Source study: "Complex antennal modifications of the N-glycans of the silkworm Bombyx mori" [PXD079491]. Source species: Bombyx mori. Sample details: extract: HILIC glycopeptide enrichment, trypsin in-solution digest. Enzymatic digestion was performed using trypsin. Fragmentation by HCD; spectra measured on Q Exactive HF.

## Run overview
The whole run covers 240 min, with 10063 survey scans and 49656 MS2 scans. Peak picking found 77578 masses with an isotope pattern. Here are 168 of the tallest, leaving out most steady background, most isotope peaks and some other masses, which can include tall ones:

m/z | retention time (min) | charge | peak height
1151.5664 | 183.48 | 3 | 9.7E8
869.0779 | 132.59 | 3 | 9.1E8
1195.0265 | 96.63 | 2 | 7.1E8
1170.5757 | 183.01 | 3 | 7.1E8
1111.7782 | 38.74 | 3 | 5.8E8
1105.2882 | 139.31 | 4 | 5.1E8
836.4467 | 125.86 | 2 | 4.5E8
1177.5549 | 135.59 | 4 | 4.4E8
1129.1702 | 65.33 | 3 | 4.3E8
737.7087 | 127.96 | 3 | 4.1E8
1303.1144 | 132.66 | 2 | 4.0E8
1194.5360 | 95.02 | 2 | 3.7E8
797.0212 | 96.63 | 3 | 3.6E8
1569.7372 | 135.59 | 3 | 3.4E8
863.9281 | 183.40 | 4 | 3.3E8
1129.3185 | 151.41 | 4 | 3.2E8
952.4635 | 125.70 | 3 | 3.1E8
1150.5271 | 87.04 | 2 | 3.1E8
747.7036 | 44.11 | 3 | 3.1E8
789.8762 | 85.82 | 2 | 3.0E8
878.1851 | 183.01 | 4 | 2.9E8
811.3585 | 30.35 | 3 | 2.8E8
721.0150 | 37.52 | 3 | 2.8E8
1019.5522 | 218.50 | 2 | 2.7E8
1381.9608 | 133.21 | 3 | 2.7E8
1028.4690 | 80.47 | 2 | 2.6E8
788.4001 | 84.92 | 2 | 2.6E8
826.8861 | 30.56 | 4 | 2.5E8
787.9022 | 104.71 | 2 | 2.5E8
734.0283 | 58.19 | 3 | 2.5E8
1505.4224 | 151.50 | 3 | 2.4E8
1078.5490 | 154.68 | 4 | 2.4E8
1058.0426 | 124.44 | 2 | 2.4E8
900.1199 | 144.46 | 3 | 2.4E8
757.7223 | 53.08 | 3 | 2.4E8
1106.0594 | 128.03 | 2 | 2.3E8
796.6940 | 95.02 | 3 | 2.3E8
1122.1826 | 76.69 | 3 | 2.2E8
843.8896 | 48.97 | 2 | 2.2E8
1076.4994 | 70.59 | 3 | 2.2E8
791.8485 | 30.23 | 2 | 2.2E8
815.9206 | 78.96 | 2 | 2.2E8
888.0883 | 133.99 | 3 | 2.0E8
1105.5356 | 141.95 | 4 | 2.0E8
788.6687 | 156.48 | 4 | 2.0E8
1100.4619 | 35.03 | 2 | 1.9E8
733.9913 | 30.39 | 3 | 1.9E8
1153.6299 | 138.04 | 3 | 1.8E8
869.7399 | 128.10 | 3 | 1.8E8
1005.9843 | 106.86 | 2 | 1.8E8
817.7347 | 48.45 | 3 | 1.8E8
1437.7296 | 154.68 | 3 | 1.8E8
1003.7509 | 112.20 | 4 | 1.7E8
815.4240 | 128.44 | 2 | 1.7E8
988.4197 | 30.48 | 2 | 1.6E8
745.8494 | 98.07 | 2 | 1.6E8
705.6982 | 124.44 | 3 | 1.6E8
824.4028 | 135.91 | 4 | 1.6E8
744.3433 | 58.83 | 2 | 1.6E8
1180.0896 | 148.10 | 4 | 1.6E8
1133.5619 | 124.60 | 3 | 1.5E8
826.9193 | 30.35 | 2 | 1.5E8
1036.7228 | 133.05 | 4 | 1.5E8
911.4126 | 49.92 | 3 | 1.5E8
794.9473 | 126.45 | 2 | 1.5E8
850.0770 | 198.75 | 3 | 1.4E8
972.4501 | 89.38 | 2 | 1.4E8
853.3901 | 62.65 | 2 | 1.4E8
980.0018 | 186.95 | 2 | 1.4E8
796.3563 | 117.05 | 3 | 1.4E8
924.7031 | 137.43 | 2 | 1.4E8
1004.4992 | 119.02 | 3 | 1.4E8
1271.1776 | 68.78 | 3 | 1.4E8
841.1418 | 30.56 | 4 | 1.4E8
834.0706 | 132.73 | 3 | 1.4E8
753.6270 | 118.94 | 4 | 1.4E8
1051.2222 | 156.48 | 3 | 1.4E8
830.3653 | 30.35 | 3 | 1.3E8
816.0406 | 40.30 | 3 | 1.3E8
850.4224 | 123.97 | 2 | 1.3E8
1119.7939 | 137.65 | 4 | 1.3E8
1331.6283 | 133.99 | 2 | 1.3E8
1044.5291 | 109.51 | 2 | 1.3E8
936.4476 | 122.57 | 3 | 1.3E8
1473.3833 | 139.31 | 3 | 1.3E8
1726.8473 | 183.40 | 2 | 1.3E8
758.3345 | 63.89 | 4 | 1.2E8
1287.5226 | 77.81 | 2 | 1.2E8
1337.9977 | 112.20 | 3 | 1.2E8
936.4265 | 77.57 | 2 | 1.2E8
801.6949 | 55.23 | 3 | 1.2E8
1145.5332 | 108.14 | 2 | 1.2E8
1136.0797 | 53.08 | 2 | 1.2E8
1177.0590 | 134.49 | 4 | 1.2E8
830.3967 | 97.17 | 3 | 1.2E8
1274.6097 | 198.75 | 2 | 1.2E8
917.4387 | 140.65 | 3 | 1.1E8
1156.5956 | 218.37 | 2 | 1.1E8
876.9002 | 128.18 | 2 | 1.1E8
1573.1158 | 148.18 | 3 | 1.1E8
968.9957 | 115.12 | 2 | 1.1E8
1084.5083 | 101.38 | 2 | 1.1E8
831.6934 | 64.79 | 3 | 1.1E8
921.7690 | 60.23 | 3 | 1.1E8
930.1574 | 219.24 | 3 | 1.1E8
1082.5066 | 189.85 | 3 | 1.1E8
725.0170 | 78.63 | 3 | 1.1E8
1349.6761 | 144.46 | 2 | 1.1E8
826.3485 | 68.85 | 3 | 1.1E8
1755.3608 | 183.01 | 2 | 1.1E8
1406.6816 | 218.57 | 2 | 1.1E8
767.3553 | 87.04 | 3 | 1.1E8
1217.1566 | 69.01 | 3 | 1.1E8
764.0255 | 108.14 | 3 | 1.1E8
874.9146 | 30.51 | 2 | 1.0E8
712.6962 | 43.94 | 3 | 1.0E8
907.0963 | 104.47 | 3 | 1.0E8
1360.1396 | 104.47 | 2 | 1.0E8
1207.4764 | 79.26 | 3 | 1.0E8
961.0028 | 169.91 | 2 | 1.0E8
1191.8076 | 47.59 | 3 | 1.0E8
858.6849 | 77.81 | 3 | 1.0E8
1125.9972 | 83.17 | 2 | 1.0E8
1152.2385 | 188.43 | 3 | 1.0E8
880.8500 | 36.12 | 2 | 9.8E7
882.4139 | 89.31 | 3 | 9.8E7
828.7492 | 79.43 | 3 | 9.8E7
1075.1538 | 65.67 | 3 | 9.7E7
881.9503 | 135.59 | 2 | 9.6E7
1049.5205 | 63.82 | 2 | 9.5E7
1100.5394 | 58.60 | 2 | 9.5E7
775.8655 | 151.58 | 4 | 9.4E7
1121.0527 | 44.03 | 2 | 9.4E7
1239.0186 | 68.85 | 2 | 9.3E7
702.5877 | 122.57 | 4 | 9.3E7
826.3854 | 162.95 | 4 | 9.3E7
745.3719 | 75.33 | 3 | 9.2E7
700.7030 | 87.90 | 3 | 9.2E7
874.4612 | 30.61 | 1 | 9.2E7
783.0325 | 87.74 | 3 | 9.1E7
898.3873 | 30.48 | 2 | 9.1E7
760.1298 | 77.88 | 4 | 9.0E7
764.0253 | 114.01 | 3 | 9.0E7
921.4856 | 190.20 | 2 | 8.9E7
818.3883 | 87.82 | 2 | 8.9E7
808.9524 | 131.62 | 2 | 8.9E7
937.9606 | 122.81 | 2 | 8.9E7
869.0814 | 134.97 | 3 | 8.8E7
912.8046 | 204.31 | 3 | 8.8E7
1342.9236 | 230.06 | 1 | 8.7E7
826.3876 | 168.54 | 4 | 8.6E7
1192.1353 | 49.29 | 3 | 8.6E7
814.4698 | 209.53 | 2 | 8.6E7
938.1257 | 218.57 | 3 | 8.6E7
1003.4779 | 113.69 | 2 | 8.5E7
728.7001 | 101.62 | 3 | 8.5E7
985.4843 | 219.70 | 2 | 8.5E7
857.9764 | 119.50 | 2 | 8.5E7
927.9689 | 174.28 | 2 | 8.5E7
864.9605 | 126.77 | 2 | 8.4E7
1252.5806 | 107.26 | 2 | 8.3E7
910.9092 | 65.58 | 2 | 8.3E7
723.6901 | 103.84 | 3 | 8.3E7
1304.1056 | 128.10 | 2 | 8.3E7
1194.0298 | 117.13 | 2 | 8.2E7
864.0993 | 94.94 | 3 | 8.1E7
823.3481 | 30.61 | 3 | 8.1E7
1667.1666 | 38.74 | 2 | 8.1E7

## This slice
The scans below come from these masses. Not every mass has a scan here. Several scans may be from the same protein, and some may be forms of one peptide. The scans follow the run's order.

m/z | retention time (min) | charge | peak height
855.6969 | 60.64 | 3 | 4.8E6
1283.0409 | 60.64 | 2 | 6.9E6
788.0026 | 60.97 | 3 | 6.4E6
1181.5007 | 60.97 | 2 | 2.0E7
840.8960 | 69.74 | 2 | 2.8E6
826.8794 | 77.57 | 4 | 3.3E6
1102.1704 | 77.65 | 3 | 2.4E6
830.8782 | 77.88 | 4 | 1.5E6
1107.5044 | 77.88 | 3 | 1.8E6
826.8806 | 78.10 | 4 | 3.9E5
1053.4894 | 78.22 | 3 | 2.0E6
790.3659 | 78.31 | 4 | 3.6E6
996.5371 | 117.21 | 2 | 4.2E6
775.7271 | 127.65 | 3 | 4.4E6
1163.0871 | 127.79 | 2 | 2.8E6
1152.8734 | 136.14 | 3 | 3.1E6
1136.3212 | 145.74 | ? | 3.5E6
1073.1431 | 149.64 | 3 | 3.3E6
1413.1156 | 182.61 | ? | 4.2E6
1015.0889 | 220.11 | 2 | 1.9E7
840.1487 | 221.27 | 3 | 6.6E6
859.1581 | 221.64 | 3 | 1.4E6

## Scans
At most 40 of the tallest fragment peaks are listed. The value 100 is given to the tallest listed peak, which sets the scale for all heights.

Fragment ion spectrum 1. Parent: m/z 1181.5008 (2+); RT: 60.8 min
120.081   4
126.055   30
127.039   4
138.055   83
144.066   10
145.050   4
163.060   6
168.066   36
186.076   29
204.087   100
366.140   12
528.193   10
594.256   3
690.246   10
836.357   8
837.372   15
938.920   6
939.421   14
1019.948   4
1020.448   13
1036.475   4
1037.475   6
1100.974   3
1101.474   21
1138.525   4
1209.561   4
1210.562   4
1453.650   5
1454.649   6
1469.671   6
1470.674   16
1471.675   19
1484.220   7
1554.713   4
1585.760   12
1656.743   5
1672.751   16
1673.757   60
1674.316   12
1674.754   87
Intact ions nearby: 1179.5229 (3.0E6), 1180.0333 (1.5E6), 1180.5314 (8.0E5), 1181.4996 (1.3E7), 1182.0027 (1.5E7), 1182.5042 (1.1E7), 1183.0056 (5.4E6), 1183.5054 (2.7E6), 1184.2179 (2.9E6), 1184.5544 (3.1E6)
Peak identities:
594.256  y5
836.357  y7 +NQ
1036.475  y9 +SI
138.055  ox HexNAc fragment
144.066  ox HexNAc fragment
168.066  ox HexNAc-2H2O
186.076  ox HexNAc-H2O
204.087  ox HexNAc
366.140  ox HexHexNAc
528.193  ox Hex2HexNAc
1469.671  Y0
1672.751  Y1
120.081  imm F
First choice: FNATSINQSEAC(cam)K + an N-glycan of composition HexNAc2Hex3 (+892.317 Da) (site open)
Conf.: 0.90
Runners-up: none
Protein: Peptidase S1 domain-containing protein (A0A8R2R5D9)

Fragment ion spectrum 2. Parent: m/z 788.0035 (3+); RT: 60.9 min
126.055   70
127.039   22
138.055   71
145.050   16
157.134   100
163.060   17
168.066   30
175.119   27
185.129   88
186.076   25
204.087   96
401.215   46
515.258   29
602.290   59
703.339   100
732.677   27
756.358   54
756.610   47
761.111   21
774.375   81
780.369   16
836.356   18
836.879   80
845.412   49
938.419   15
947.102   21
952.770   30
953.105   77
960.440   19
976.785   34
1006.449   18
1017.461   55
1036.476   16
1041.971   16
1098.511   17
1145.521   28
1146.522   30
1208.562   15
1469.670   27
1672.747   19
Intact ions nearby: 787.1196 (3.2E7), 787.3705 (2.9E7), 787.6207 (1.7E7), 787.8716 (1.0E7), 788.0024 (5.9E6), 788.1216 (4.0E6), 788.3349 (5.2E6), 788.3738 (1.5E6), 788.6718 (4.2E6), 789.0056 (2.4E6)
Peak identities:
836.356  y7
1036.476  y9 +SI
1208.562  y11 +AT
1145.521  b11-H2O
1146.522  b11-NH3
138.055  ox HexNAc fragment
168.066  ox HexNAc-2H2O
186.076  ox HexNAc-H2O
204.087  ox HexNAc
836.879  Y1 2+
938.419  Y2 2+
1469.670  Y0
1672.747  Y1
First choice: FNATSINQSEAC(cam)K and an N-glycan of composition HexNAc2Hex3 (+892.317 Da), position not fixed by the fragments
Conf.: 0.90
Runners-up: none
Protein: Peptidase S1 domain-containing protein (A0A8R2R5D9)

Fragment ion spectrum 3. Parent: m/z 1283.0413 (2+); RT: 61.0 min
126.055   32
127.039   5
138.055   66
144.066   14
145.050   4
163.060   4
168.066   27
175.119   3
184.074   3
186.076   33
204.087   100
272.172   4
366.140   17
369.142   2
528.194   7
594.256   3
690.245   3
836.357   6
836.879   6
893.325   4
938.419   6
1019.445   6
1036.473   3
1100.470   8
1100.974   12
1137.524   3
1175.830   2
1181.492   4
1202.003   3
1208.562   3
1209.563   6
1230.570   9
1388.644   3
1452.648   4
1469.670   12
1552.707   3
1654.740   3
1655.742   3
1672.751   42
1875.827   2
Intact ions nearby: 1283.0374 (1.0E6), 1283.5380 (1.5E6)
Peak identities:
594.256  y5
836.357  y7 +NQ
1036.473  y9 +SI
1137.524  y10 +T
1208.562  y11 +A
1019.445  y9-NH3
138.055  ox HexNAc fragment
144.066  ox HexNAc fragment
168.066  ox HexNAc-2H2O
186.076  ox HexNAc-H2O
204.087  ox HexNAc
366.140  ox HexHexNAc
528.194  ox Hex2HexNAc
836.879  Y1 2+
938.419  Y2 2+
1100.470  Y4 2+
1181.492  Y5 2+
1469.670  Y0
1672.751  Y1
1875.827  Y2
1100.974  Y4 2+ 13C
First choice: FNATSINQSEAC(cam)K and an N-glycan of composition HexNAc3Hex3 (+1095.397 Da), position not fixed by the fragments
Conf.: 0.90
Runners-up: none
Protein: Peptidase S1 domain-containing protein (A0A8R2R5D9)

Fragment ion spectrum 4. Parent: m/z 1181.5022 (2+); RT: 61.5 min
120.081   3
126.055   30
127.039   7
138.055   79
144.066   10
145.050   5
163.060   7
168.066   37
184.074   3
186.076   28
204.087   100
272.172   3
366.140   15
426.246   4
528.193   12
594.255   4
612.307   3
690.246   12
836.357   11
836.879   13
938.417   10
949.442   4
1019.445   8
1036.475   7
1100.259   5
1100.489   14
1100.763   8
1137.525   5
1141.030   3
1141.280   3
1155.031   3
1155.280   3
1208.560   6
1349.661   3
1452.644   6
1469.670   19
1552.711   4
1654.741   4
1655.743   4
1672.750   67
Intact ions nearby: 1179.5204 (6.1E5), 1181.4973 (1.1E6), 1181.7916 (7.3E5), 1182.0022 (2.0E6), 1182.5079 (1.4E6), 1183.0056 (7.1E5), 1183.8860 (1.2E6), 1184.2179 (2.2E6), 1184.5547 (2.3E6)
Peak identities:
594.255  y5
836.357  y7 +NQ
949.442  y8 +I
1036.475  y9 +S
1137.525  y10 +T
1208.560  y11 +A
1019.445  y9-NH3
138.055  ox HexNAc fragment
144.066  ox HexNAc fragment
168.066  ox HexNAc-2H2O
186.076  ox HexNAc-H2O
204.087  ox HexNAc
366.140  ox HexHexNAc
528.193  ox Hex2HexNAc
836.879  Y1 2+
938.417  Y2 2+
1469.670  Y0
1672.750  Y1
120.081  imm F
First choice: FNATSINQSEAC(cam)K and an N-glycan of composition HexNAc2Hex3 (+892.317 Da), position not fixed by the fragments
Conf.: 0.90
Runners-up: none
Protein: Peptidase S1 domain-containing protein (A0A8R2R5D9)

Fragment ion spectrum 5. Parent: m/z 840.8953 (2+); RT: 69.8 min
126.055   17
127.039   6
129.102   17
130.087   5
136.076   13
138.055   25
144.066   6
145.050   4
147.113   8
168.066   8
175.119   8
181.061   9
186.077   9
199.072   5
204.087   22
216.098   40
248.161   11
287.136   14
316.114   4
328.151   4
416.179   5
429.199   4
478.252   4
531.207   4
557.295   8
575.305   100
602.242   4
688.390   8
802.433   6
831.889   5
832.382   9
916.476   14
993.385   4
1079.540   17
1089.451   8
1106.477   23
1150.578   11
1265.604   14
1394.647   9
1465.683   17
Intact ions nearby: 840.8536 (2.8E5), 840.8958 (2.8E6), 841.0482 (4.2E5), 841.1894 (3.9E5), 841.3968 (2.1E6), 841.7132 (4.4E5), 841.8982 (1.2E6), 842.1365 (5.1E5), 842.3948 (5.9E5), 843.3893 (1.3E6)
Peak identities:
147.113  y1 +K
248.161  y2 +T
478.252  y4 +TE
575.305  y5 +P
688.390  y6 +I
802.433  y7 +N
916.476  y8 +N
1079.540  y9 +Y
1150.578  y10 +A
1265.604  y11 +D
1394.647  y12 +E
1465.683  y13 +A
216.098  b2 +SQ
287.136  b3 +A
416.179  b4 +E
531.207  b5 +D
602.242  b6 +A
993.385  b9 +YNN
1106.477  b10 +I
129.102  y1-H2O
130.087  y1-NH3
557.295  y5-H2O
199.072  b2-NH3
1089.451  b10-NH3
831.889  parent-H2O 2+
832.382  parent-NH3 2+
316.114  int(AED)
328.151  int(PTE)
429.199  int(PTET)
136.076  imm Y
First choice: SQAEDAYNNIPTETK
Conf.: 0.99
Runners-up: none
Protein: TOG domain-containing protein (A0A8R2M1S6)

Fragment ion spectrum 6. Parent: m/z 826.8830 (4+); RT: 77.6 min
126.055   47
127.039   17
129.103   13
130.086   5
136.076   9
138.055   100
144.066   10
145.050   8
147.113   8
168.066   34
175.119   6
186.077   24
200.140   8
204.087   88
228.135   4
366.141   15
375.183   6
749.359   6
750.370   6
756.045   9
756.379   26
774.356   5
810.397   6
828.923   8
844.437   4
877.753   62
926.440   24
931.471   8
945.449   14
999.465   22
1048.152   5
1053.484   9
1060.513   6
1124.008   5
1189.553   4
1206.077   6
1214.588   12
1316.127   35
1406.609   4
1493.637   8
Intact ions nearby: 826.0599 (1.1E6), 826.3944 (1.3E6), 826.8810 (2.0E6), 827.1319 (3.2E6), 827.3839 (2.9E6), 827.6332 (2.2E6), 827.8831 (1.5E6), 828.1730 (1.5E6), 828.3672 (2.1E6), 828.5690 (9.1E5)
Peak identities:
147.113  y1 +K
844.437  y7
931.471  y8 +S
1060.513  y9 +E
1189.553  y10 +E
1406.609  y12 +GC(cam)
1493.637  y13 +S
749.359  b14 2+
129.103  y1-H2O
130.086  y1-NH3
138.055  ox HexNAc fragment
144.066  ox HexNAc fragment
168.066  ox HexNAc-2H2O
186.077  ox HexNAc-H2O
204.087  ox HexNAc
366.141  ox HexHexNAc
877.753  Y1 3+
926.440  Y1+Fuc 3+
945.449  Y2 3+
999.465  Y3 3+
1053.484  Y4 3+
1214.588  Y0 2+
1316.127  Y1 2+
First choice: LATVHNVTVSGC(cam)EESSSHC(cam)ILK carrying about 876 Da of N-glycan of unsettled composition
Conf.: 0.90
Runners-up: none
Protein: Ecdysteroid-regulated 16 kDa protein (100101154, Q2F605)

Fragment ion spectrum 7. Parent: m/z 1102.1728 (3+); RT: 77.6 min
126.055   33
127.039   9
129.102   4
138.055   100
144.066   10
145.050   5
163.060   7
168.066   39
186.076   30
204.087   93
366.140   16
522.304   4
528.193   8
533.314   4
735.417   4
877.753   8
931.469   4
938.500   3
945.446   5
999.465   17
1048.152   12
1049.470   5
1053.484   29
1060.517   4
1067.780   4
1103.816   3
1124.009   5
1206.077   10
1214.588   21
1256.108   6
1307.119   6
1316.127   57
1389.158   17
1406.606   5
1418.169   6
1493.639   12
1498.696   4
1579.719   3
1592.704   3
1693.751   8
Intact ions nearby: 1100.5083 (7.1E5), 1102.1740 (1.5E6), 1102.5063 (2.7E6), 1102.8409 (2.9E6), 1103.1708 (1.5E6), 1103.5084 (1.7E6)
Peak identities:
533.314  y4
931.469  y8
1060.517  y9 +E
1406.606  y12 +GC(cam)E
1493.639  y13 +S
1592.704  y14 +V
1693.751  y15 +T
522.304  b5
735.417  b7 +NV
129.102  y1-H2O
138.055  ox HexNAc fragment
144.066  ox HexNAc fragment
168.066  ox HexNAc-2H2O
186.076  ox HexNAc-H2O
204.087  ox HexNAc
366.140  ox HexHexNAc
528.193  ox Hex2HexNAc
877.753  Y1 3+
945.446  Y2 3+
999.465  Y3 3+
1053.484  Y4 3+
1214.588  Y0 2+
1316.127  Y1 2+
1389.158  Y1+Fuc 2+
1498.696  Y3 2+
1579.719  Y4 2+
First choice: LATVHN(HexNAc2Hex2Fuc1)VTVSGC(cam)EESSSHC(cam)ILK
Conf.: 0.90
Runners-up: none
Protein: Ecdysteroid-regulated 16 kDa protein (100101154, Q2F605)

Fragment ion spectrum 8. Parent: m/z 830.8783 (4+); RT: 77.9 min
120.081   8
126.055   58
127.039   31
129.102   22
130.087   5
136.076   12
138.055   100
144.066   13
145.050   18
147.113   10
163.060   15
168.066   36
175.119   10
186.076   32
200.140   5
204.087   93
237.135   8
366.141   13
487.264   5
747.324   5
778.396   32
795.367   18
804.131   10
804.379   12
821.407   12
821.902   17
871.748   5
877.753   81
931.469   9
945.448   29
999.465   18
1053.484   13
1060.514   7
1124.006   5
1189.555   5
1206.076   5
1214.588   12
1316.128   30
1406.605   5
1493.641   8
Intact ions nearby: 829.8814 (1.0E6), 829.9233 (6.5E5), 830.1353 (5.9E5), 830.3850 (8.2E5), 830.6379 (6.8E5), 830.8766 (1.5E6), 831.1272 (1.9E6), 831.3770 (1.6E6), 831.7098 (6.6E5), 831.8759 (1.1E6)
Peak identities:
147.113  y1 +K
931.469  y8
1060.514  y9 +E
1189.555  y10 +E
1406.605  y12 +GC(cam)
1493.641  y13 +S
747.324  y13 2+
129.102  y1-H2O
130.087  y1-NH3
138.055  ox HexNAc fragment
144.066  ox HexNAc fragment
168.066  ox HexNAc-2H2O
186.076  ox HexNAc-H2O
204.087  ox HexNAc
366.141  ox HexHexNAc
877.753  Y1 3+
945.448  Y2 3+
999.465  Y3 3+
1053.484  Y4 3+
1214.588  Y0 2+
1316.128  Y1 2+
237.135  int(VH)
First choice: LATVHN(HexNAc2Hex3)VTVSGC(cam)EESSSHC(cam)ILK
Conf.: 0.90
Runners-up: none
Protein: Ecdysteroid-regulated 16 kDa protein (100101154, Q2F605)

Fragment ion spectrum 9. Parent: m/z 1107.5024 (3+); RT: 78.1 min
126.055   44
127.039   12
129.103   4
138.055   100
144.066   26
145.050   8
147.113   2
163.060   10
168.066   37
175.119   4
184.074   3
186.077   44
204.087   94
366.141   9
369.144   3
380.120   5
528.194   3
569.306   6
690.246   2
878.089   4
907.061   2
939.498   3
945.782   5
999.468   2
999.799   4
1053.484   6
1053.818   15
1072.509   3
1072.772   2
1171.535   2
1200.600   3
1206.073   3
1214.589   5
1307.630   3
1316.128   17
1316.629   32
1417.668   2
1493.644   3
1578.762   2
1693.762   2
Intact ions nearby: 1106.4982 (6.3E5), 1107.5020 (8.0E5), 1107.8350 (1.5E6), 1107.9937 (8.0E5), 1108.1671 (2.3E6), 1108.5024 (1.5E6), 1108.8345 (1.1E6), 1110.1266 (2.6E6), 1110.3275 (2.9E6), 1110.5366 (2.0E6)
Peak identities: nothing assigned
First choice: no reliable match

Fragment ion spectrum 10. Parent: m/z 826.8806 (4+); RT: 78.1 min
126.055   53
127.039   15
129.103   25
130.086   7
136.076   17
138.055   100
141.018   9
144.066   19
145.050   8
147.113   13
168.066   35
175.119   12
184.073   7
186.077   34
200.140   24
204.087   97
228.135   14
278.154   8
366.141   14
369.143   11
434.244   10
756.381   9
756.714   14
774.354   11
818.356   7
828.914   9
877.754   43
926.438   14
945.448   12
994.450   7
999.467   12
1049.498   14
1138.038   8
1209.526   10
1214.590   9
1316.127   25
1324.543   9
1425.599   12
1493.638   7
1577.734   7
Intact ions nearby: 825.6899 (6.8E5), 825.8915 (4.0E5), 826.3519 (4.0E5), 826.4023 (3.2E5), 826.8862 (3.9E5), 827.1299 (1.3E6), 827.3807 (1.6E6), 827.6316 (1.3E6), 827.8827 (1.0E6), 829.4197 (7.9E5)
Peak identities: nothing assigned
First choice: unidentified

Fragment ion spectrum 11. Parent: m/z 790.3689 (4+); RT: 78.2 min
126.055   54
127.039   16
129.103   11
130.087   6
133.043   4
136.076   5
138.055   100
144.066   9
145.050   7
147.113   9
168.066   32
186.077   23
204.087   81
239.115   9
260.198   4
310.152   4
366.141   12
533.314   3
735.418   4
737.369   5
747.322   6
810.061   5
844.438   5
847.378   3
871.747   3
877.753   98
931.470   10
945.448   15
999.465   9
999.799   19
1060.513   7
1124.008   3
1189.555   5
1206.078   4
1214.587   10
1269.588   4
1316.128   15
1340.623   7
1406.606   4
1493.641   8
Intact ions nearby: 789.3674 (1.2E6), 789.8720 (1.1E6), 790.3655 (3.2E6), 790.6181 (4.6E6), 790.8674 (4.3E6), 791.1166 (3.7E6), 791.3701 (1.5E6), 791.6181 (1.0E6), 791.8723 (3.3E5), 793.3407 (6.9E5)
Peak identities:
147.113  y1 +K
260.198  y2 +L
533.314  y4 +C(cam)I
844.438  y7 +SSH
931.470  y8 +S
1060.513  y9 +E
1189.555  y10 +E
1406.606  y12 +GC(cam)
1493.641  y13 +S
747.322  y13 2+
847.378  y15 2+ +TV
735.418  b7
129.103  y1-H2O
130.087  y1-NH3
138.055  ox HexNAc fragment
144.066  ox HexNAc fragment
168.066  ox HexNAc-2H2O
186.077  ox HexNAc-H2O
204.087  ox HexNAc
366.141  ox HexHexNAc
810.061  Y0 3+
877.753  Y1 3+
945.448  Y2 3+
999.465  Y3 3+
1214.587  Y0 2+
1316.128  Y1 2+
133.043  imm C(cam)
999.799  Y3 3+ 13C
First choice: LATVHNVTVSGC(cam)EESSSHC(cam)ILK with an N-glycan of about 730 Da, composition not settled
Conf.: 0.90
Runners-up: none
Protein: Ecdysteroid-regulated 16 kDa protein (100101154, Q2F605)

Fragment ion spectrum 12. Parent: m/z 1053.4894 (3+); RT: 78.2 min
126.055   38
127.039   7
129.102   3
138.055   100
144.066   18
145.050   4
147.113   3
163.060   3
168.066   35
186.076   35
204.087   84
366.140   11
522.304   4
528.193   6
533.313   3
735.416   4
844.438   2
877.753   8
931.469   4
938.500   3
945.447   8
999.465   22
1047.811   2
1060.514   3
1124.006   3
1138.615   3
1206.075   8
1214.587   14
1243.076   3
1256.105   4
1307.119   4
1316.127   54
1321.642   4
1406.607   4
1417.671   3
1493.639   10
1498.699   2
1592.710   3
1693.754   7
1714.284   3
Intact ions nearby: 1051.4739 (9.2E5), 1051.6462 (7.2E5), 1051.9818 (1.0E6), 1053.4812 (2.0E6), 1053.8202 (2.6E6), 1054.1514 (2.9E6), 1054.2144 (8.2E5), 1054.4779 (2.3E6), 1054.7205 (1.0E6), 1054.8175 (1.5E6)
Peak identities:
147.113  y1 +K
533.313  y4 +C(cam)IL
844.438  y7 +SSH
931.469  y8 +S
1060.514  y9 +E
1406.607  y12 +GC(cam)E
1493.639  y13 +S
1592.710  y14 +V
1693.754  y15 +T
522.304  b5
735.416  b7 +NV
129.102  y1-H2O
138.055  ox HexNAc fragment
144.066  ox HexNAc fragment
168.066  ox HexNAc-2H2O
186.076  ox HexNAc-H2O
204.087  ox HexNAc
366.140  ox HexHexNAc
528.193  ox Hex2HexNAc
877.753  Y1 3+
945.447  Y2 3+
999.465  Y3 3+
1214.587  Y0 2+
1316.127  Y1 2+
1417.671  Y2 2+
1498.699  Y3 2+
First choice: LATVHNVTVSGC(cam)EESSSHC(cam)ILK, glycosylated (about 730 Da of glycan, composition uncertain)
Conf.: 0.90
Runners-up: none
Protein: Ecdysteroid-regulated 16 kDa protein (100101154, Q2F605)

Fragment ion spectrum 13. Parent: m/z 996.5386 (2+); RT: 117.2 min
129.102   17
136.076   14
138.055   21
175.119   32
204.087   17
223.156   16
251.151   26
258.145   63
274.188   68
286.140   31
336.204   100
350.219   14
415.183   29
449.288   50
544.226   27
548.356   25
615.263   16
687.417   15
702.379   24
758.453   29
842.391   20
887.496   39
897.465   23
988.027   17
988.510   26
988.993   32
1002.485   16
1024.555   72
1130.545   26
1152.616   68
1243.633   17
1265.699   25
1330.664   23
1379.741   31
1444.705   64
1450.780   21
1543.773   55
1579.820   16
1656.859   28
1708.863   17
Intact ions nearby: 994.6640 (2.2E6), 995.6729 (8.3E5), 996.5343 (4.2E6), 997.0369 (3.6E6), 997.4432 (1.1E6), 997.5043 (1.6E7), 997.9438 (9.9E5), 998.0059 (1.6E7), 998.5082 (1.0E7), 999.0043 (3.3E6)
Peak identities:
175.119  y1 +R
274.188  y2 +V
702.379  y6
1002.485  y9 +NAD
1130.545  y10 +Q
1243.633  y11 +I
1330.664  y12 +S
1444.705  y13 +N
1543.773  y14 +V
1656.859  y15 +L
897.465  y16 2+ +H
336.204  b3 +VVH
449.288  b4 +L
548.356  b5 +V
988.027  parent-NH3 2+
223.156  int(HL-CO)
251.151  int(HL)
350.219  int(VHL)
415.183  int(AEDV)
First choice: VVHLVNSIQNADIAEDVR
Conf.: 0.99
Runners-up: none
Protein: TOG domain-containing protein (A0A8R2M1S6)

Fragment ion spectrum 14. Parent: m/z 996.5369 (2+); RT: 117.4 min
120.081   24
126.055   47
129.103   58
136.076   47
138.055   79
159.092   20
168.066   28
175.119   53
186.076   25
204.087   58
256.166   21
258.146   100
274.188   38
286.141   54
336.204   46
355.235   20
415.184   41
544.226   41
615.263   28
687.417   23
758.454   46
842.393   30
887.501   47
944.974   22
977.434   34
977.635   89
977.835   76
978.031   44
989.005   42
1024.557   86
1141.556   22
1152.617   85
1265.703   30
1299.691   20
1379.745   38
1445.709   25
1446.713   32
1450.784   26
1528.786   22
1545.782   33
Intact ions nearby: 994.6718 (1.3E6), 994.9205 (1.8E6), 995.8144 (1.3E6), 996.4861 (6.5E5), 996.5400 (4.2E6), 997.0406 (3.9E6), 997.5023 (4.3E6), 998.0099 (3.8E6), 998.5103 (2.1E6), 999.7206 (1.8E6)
Same precursor as scan 13 and at about the same time. The peaks in common include that scan's b3, y1 and y2.
Peak identities:
175.119  y1 +R
274.188  y2 +V
336.204  b3 +VVH
First choice: VVHLVNSIQNADIAEDVR
Conf.: 0.60
Runners-up: none
Protein: TOG domain-containing protein (A0A8R2M1S6), if the peptide is right

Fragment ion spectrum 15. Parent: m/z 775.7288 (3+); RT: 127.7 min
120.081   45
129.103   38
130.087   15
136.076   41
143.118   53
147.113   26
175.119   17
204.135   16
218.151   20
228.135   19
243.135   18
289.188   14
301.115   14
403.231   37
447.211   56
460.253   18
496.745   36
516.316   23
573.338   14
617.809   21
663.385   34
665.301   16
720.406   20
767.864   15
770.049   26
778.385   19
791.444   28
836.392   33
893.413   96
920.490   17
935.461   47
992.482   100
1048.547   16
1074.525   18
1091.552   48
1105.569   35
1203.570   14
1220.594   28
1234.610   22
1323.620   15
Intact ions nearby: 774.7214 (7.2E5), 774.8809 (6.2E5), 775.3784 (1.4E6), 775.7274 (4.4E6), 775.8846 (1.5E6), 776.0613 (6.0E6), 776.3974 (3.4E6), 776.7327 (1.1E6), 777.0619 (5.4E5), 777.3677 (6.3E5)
Peak identities:
175.119  y1 +R
1220.594  y11
992.482  b8
496.745  b8 2+
1105.569  b9 +L
1203.570  y11-NH3
770.049  parent-NH3 3+
120.081  imm F
First choice: SFTDQEKRLIDASVVVSC(cam)DR
Conf.: 0.60
Runners-up: none
Protein: Ig-like domain-containing protein (A0A8R1WHS9), if the peptide is right

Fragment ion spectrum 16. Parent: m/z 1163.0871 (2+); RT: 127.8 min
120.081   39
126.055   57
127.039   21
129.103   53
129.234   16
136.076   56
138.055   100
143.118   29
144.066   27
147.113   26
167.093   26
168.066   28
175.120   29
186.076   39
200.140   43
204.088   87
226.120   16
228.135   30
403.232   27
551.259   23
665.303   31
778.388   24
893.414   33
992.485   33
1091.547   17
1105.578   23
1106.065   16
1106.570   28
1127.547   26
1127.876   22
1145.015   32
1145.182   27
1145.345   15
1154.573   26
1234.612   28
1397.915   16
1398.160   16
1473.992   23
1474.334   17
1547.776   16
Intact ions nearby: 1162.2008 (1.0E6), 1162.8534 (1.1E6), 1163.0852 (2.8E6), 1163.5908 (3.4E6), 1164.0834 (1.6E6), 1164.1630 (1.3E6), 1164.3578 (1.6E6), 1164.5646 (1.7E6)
Peak identities:
175.120  y1 +R
992.485  b8
1105.578  b9 +L
1154.573  parent-NH3 2+
120.081  imm F
First choice: SFTDQEKRLIDASVVVSC(cam)DR
Conf.: 0.60
Runners-up: none
Protein: Ig-like domain-containing protein (A0A8R1WHS9), if the peptide is right

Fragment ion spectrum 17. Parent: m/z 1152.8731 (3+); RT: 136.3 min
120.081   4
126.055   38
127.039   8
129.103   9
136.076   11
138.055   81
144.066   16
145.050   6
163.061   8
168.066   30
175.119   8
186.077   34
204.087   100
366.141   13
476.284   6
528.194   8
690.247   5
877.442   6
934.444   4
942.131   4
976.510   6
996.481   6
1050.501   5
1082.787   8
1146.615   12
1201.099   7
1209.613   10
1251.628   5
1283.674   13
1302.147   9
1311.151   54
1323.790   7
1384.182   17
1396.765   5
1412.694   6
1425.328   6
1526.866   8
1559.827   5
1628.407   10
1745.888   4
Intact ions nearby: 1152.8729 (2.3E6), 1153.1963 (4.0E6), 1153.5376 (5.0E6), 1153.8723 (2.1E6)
Peak identities:
175.119  y1 +R
476.284  y4 +STL
877.442  y8
976.510  y9 +V
1146.615  y11 +GI
1283.674  y12 +H
1396.765  y13 +I
1559.827  y14 +Y
1745.888  y15 +W
138.055  ox HexNAc fragment
144.066  ox HexNAc fragment
168.066  ox HexNAc-2H2O
186.077  ox HexNAc-H2O
204.087  ox HexNAc
366.141  ox HexHexNAc
528.194  ox Hex2HexNAc
942.131  Y2 3+
1209.613  Y0 2+
1311.151  Y1 2+
1384.182  Y1+Fuc 2+
1412.694  Y2 2+
136.076  imm Y
First choice: ELNSTGAWYIHGIVATNDSTLR with an N-glycan of about 1038 Da, composition not settled
Conf.: 0.90
Runners-up: none
Protein: Peptidase S1 domain-containing protein (A0A8R2R5D9)

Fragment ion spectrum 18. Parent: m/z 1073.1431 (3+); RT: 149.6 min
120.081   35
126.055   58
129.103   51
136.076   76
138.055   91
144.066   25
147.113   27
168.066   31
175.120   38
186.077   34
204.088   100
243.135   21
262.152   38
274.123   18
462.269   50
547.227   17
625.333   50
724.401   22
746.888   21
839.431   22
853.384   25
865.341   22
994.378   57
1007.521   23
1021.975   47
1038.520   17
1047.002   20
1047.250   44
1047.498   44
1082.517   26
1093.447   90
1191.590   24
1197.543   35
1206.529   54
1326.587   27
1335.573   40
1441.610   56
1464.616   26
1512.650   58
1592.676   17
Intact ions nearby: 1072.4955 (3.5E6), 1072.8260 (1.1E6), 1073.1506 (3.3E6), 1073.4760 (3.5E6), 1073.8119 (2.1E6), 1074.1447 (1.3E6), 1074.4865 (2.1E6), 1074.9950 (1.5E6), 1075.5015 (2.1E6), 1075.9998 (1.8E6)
Peak identities:
175.120  y1 +R
262.152  y2 +S
462.269  y4 +SL
625.333  y5 +Y
724.401  y6 +V
839.431  y7 +D
1082.517  y9 +NE
1197.543  y10 +D
1326.587  y11 +E
1441.610  y12 +D
1512.650  y13 +A
865.341  b7
994.378  b8 +E
1093.447  b9 +V
547.227  b9 2+
1206.529  b10 +L
1335.573  b11 +E
1464.616  b12 +E
1592.676  b13 +Q
853.384  b14 2+ +L
243.135  int(LE)
136.076  imm Y
First choice: RADEDYDEVLEEQLADEDNEDVYSLSR
Conf.: 0.99
Runners-up: none
Protein: TOG domain-containing protein (A0A8R2M1S6)

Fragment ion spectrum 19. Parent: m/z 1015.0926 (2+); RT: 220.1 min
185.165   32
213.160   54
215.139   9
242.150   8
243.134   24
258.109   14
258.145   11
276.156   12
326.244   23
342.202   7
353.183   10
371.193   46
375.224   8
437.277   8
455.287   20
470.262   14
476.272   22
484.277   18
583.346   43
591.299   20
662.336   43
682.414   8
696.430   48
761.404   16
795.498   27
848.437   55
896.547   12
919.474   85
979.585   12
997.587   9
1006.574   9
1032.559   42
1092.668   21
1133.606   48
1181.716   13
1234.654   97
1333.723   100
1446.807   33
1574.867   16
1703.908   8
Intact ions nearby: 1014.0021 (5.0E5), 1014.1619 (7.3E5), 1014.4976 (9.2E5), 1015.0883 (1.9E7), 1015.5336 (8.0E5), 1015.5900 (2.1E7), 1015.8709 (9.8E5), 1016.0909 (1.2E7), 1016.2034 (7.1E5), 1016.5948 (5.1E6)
Peak identities:
276.156  y2 +EK
375.224  y3 +V
476.272  y4 +T
591.299  y5 +D
662.336  y6 +A
761.404  y7 +V
848.437  y8 +S
919.474  y9 +A
1032.559  y10 +I
1133.606  y11 +T
1234.654  y12 +T
1333.723  y13 +V
1446.807  y14 +I
1574.867  y15 +Q
1703.908  y16 +E
213.160  b2 +LV
326.244  b3 +L
455.287  b4 +E
583.346  b5 +Q
696.430  b6 +I
795.498  b7 +V
896.547  b8 +T
997.587  b9 +T
1181.716  b11 +IA
258.145  y2-H2O
437.277  b4-H2O
979.585  b9-H2O
1092.668  b10-H2O
185.165  a2
215.139  int(TI)
242.150  int(QI)
243.134  int(LE)
258.109  int(EQ)
342.202  int(VLE)
353.183  int(LEQ-H2O)
371.193  int(LEQ)
470.262  int(VLEQ)
484.277  int(LEQI)
First choice: LVLEQIVTTIASVADTVEK
Conf.: 0.99
Runners-up: none
Protein: TOG domain-containing protein (A0A8R2M1S6)

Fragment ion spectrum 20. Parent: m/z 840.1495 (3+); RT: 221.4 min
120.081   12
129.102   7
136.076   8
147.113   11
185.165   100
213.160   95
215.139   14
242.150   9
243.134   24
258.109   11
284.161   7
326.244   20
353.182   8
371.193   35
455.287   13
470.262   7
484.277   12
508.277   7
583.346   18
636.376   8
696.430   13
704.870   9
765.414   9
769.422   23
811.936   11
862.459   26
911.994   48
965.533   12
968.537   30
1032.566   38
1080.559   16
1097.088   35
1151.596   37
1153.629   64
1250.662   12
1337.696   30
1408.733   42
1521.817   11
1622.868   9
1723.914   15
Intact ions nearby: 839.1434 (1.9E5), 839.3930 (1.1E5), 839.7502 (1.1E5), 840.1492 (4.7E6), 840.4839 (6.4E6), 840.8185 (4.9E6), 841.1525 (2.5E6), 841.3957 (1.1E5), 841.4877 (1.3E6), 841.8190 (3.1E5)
Compared with scan 19, this peptide measures about 489.26 Da heavier. The peaks in common include scan 19's b2, b3, b4, b5 and b6. Shifted by that mass: scan 19's y2 to 765.414 (y6 here), y4 to 965.533 (y8 here), y5 to 1080.559 (y9 here), y6 to 1151.596 (y10 here), y7 to 1250.662 (y11 here).
Peak identities:
147.113  y1 +K
508.277  y4 +DFV
636.376  y5 +K
765.414  y6 +E
965.533  y8 +TV
1080.559  y9 +D
1151.596  y10 +A
1250.662  y11 +V
1337.696  y12 +S
1408.733  y13 +A
704.870  y13 2+
1521.817  y14 +I
1622.868  y15 +T
811.936  y15 2+
1723.914  y16 +T
862.459  y16 2+
911.994  y17 2+ +V
968.537  y18 2+ +I
1032.566  y19 2+ +Q
1097.088  y20 2+ +E
1153.629  y21 2+ +L
769.422  y21 3+
213.160  b2 +LV
326.244  b3 +L
455.287  b4 +E
583.346  b5 +Q
696.430  b6 +I
129.102  y1-H2O
185.165  a2
215.139  int(TI)
242.150  int(QI)
243.134  int(LE)
258.109  int(EQ)
353.182  int(LEQ-H2O)
371.193  int(LEQ)
470.262  int(VLEQ)
484.277  int(LEQI)
120.081  imm F
First choice: LVLEQIVTTIASVADTVEKDFVK
Conf.: 0.99
Runners-up: none
Protein: TOG domain-containing protein (A0A8R2M1S6)

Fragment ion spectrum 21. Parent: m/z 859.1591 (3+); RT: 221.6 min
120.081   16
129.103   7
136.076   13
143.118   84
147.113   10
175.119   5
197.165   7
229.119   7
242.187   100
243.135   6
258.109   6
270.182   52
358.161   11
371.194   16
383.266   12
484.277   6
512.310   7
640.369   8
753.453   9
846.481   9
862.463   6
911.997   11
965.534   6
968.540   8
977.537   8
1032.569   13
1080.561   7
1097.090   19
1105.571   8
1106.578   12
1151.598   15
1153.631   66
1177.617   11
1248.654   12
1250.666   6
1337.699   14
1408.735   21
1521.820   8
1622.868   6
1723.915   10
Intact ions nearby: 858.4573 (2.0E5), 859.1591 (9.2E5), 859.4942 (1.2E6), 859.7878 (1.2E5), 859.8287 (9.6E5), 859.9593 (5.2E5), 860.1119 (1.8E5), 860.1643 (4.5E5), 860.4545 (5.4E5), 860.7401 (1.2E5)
Relative to scan 20, the neutral mass is about 57.03 Da heavier. Recurring here: scan 20's y15, y16, y16 2+, y17 2+, y18 2+, y19 2+, y20 2+ and y21 2+. Moved by the same mass: scan 20's b2 to 270.182, b3 to 383.266, b4 to 512.310, b5 to 640.369, b6 to 753.453.
Peak identities:
147.113  y1 +K
965.534  y8
1080.561  y9 +D
1151.598  y10 +A
1250.666  y11 +V
1337.699  y12 +S
1408.735  y13 +A
1521.820  y14 +I
1622.868  y15 +T
1723.915  y16 +T
862.463  y16 2+
911.997  y17 2+ +V
968.540  y18 2+ +I
1032.569  y19 2+ +Q
1097.090  y20 2+ +E
1153.631  y21 2+ +L
270.182  b2 +(cam)-LV
383.266  b3 +L
512.310  b4 +E
640.369  b5 +Q
753.453  b6 +I
129.103  y1-H2O
846.481  y7-H2O
143.118  a1
242.187  a2
229.119  int(VE)
243.135  int(LE)
258.109  int(EQ)
371.194  int(LEQ)
484.277  int(LEQI)
120.081  imm F
First choice: (cam)-LVLEQIVTTIASVADTVEKDFVK
Conf.: 0.65
Runners-up: none
Protein: TOG domain-containing protein (A0A8R2M1S6), if the peptide is right

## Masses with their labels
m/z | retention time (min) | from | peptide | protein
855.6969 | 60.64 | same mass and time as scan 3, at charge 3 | FNATSINQSEAC(cam)K + an N-glycan of composition HexNAc3Hex3 (+1095.397 Da) (site open) | Peptidase S1 domain-containing protein (A0A8R2R5D9)
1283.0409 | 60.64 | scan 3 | FNATSINQSEAC(cam)K, carrying an N-glycan of composition HexNAc3Hex3 (+1095.397 Da) at an undetermined site | Peptidase S1 domain-containing protein (A0A8R2R5D9)
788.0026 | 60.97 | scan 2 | FNATSINQSEAC(cam)K plus an N-glycan of composition HexNAc2Hex3 (+892.317 Da), site not determined | Peptidase S1 domain-containing protein (A0A8R2R5D9)
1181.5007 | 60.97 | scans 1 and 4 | FNATSINQSEAC(cam)K + an N-glycan of composition HexNAc2Hex3 (+892.317 Da) (site open) | Peptidase S1 domain-containing protein (A0A8R2R5D9)
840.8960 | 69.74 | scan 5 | SQAEDAYNNIPTETK | TOG domain-containing protein (A0A8R2M1S6)
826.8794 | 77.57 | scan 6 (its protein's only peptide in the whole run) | LATVHNVTVSGC(cam)EESSSHC(cam)ILK, glycosylated (about 876 Da of glycan, composition uncertain) | Ecdysteroid-regulated 16 kDa protein (Q2F605) (rests on one peptide)
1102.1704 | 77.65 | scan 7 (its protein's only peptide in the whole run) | LATVHN(HexNAc2Hex2Fuc1)VTVSGC(cam)EESSSHC(cam)ILK | Ecdysteroid-regulated 16 kDa protein (Q2F605) (rests on one peptide)
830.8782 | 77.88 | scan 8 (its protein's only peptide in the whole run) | LATVHN(HexNAc2Hex3)VTVSGC(cam)EESSSHC(cam)ILK | Ecdysteroid-regulated 16 kDa protein (Q2F605) (rests on one peptide)
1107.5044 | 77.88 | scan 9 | unknown | -
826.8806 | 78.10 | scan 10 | unknown | -
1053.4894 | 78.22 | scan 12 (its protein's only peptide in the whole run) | LATVHNVTVSGC(cam)EESSSHC(cam)ILK, glycosylated (about 730 Da of glycan, composition uncertain) | Ecdysteroid-regulated 16 kDa protein (Q2F605) (rests on one peptide)
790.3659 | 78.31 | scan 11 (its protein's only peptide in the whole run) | LATVHNVTVSGC(cam)EESSSHC(cam)ILK with an N-glycan of about 730 Da, composition not settled | Ecdysteroid-regulated 16 kDa protein (Q2F605) (rests on one peptide)
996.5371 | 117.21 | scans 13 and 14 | VVHLVNSIQNADIAEDVR | TOG domain-containing protein (A0A8R2M1S6)
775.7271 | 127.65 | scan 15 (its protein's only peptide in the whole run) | SFTDQEKRLIDASVVVSC(cam)DR (uncertain) | Ig-like domain-containing protein (A0A8R1WHS9), if the peptide is right (rests on one peptide)
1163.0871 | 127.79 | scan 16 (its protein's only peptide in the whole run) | SFTDQEKRLIDASVVVSC(cam)DR (uncertain) | Ig-like domain-containing protein (A0A8R1WHS9), if the peptide is right (rests on one peptide)
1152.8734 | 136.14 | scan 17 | ELNSTGAWYIHGIVATNDSTLR plus an N-glycan near 1038 Da; its composition is open | Peptidase S1 domain-containing protein (A0A8R2R5D9)
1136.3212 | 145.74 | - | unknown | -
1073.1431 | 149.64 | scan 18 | RADEDYDEVLEEQLADEDNEDVYSLSR | TOG domain-containing protein (A0A8R2M1S6)
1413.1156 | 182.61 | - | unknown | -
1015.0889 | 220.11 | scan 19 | LVLEQIVTTIASVADTVEK | TOG domain-containing protein (A0A8R2M1S6)
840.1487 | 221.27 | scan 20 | LVLEQIVTTIASVADTVEKDFVK | TOG domain-containing protein (A0A8R2M1S6)
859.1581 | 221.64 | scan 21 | (cam)-LVLEQIVTTIASVADTVEKDFVK (uncertain) | TOG domain-containing protein (A0A8R2M1S6), if the peptide is right

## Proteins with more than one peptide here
- Scans 1, 2, 3, 4 and 17: 2 peptides of Peptidase S1 domain-containing protein (A0A8R2R5D9). These scans cover residues 361-373 and 388-409 of its 439 residues.
- Scans 5, 13, 18, 19 and 20: 5 peptides of TOG domain-containing protein (A0A8R2M1S6). These scans cover residues 24-56, 506-528 and 815-841 of its 1094 residues. Scans 14 and 21 may belong here too.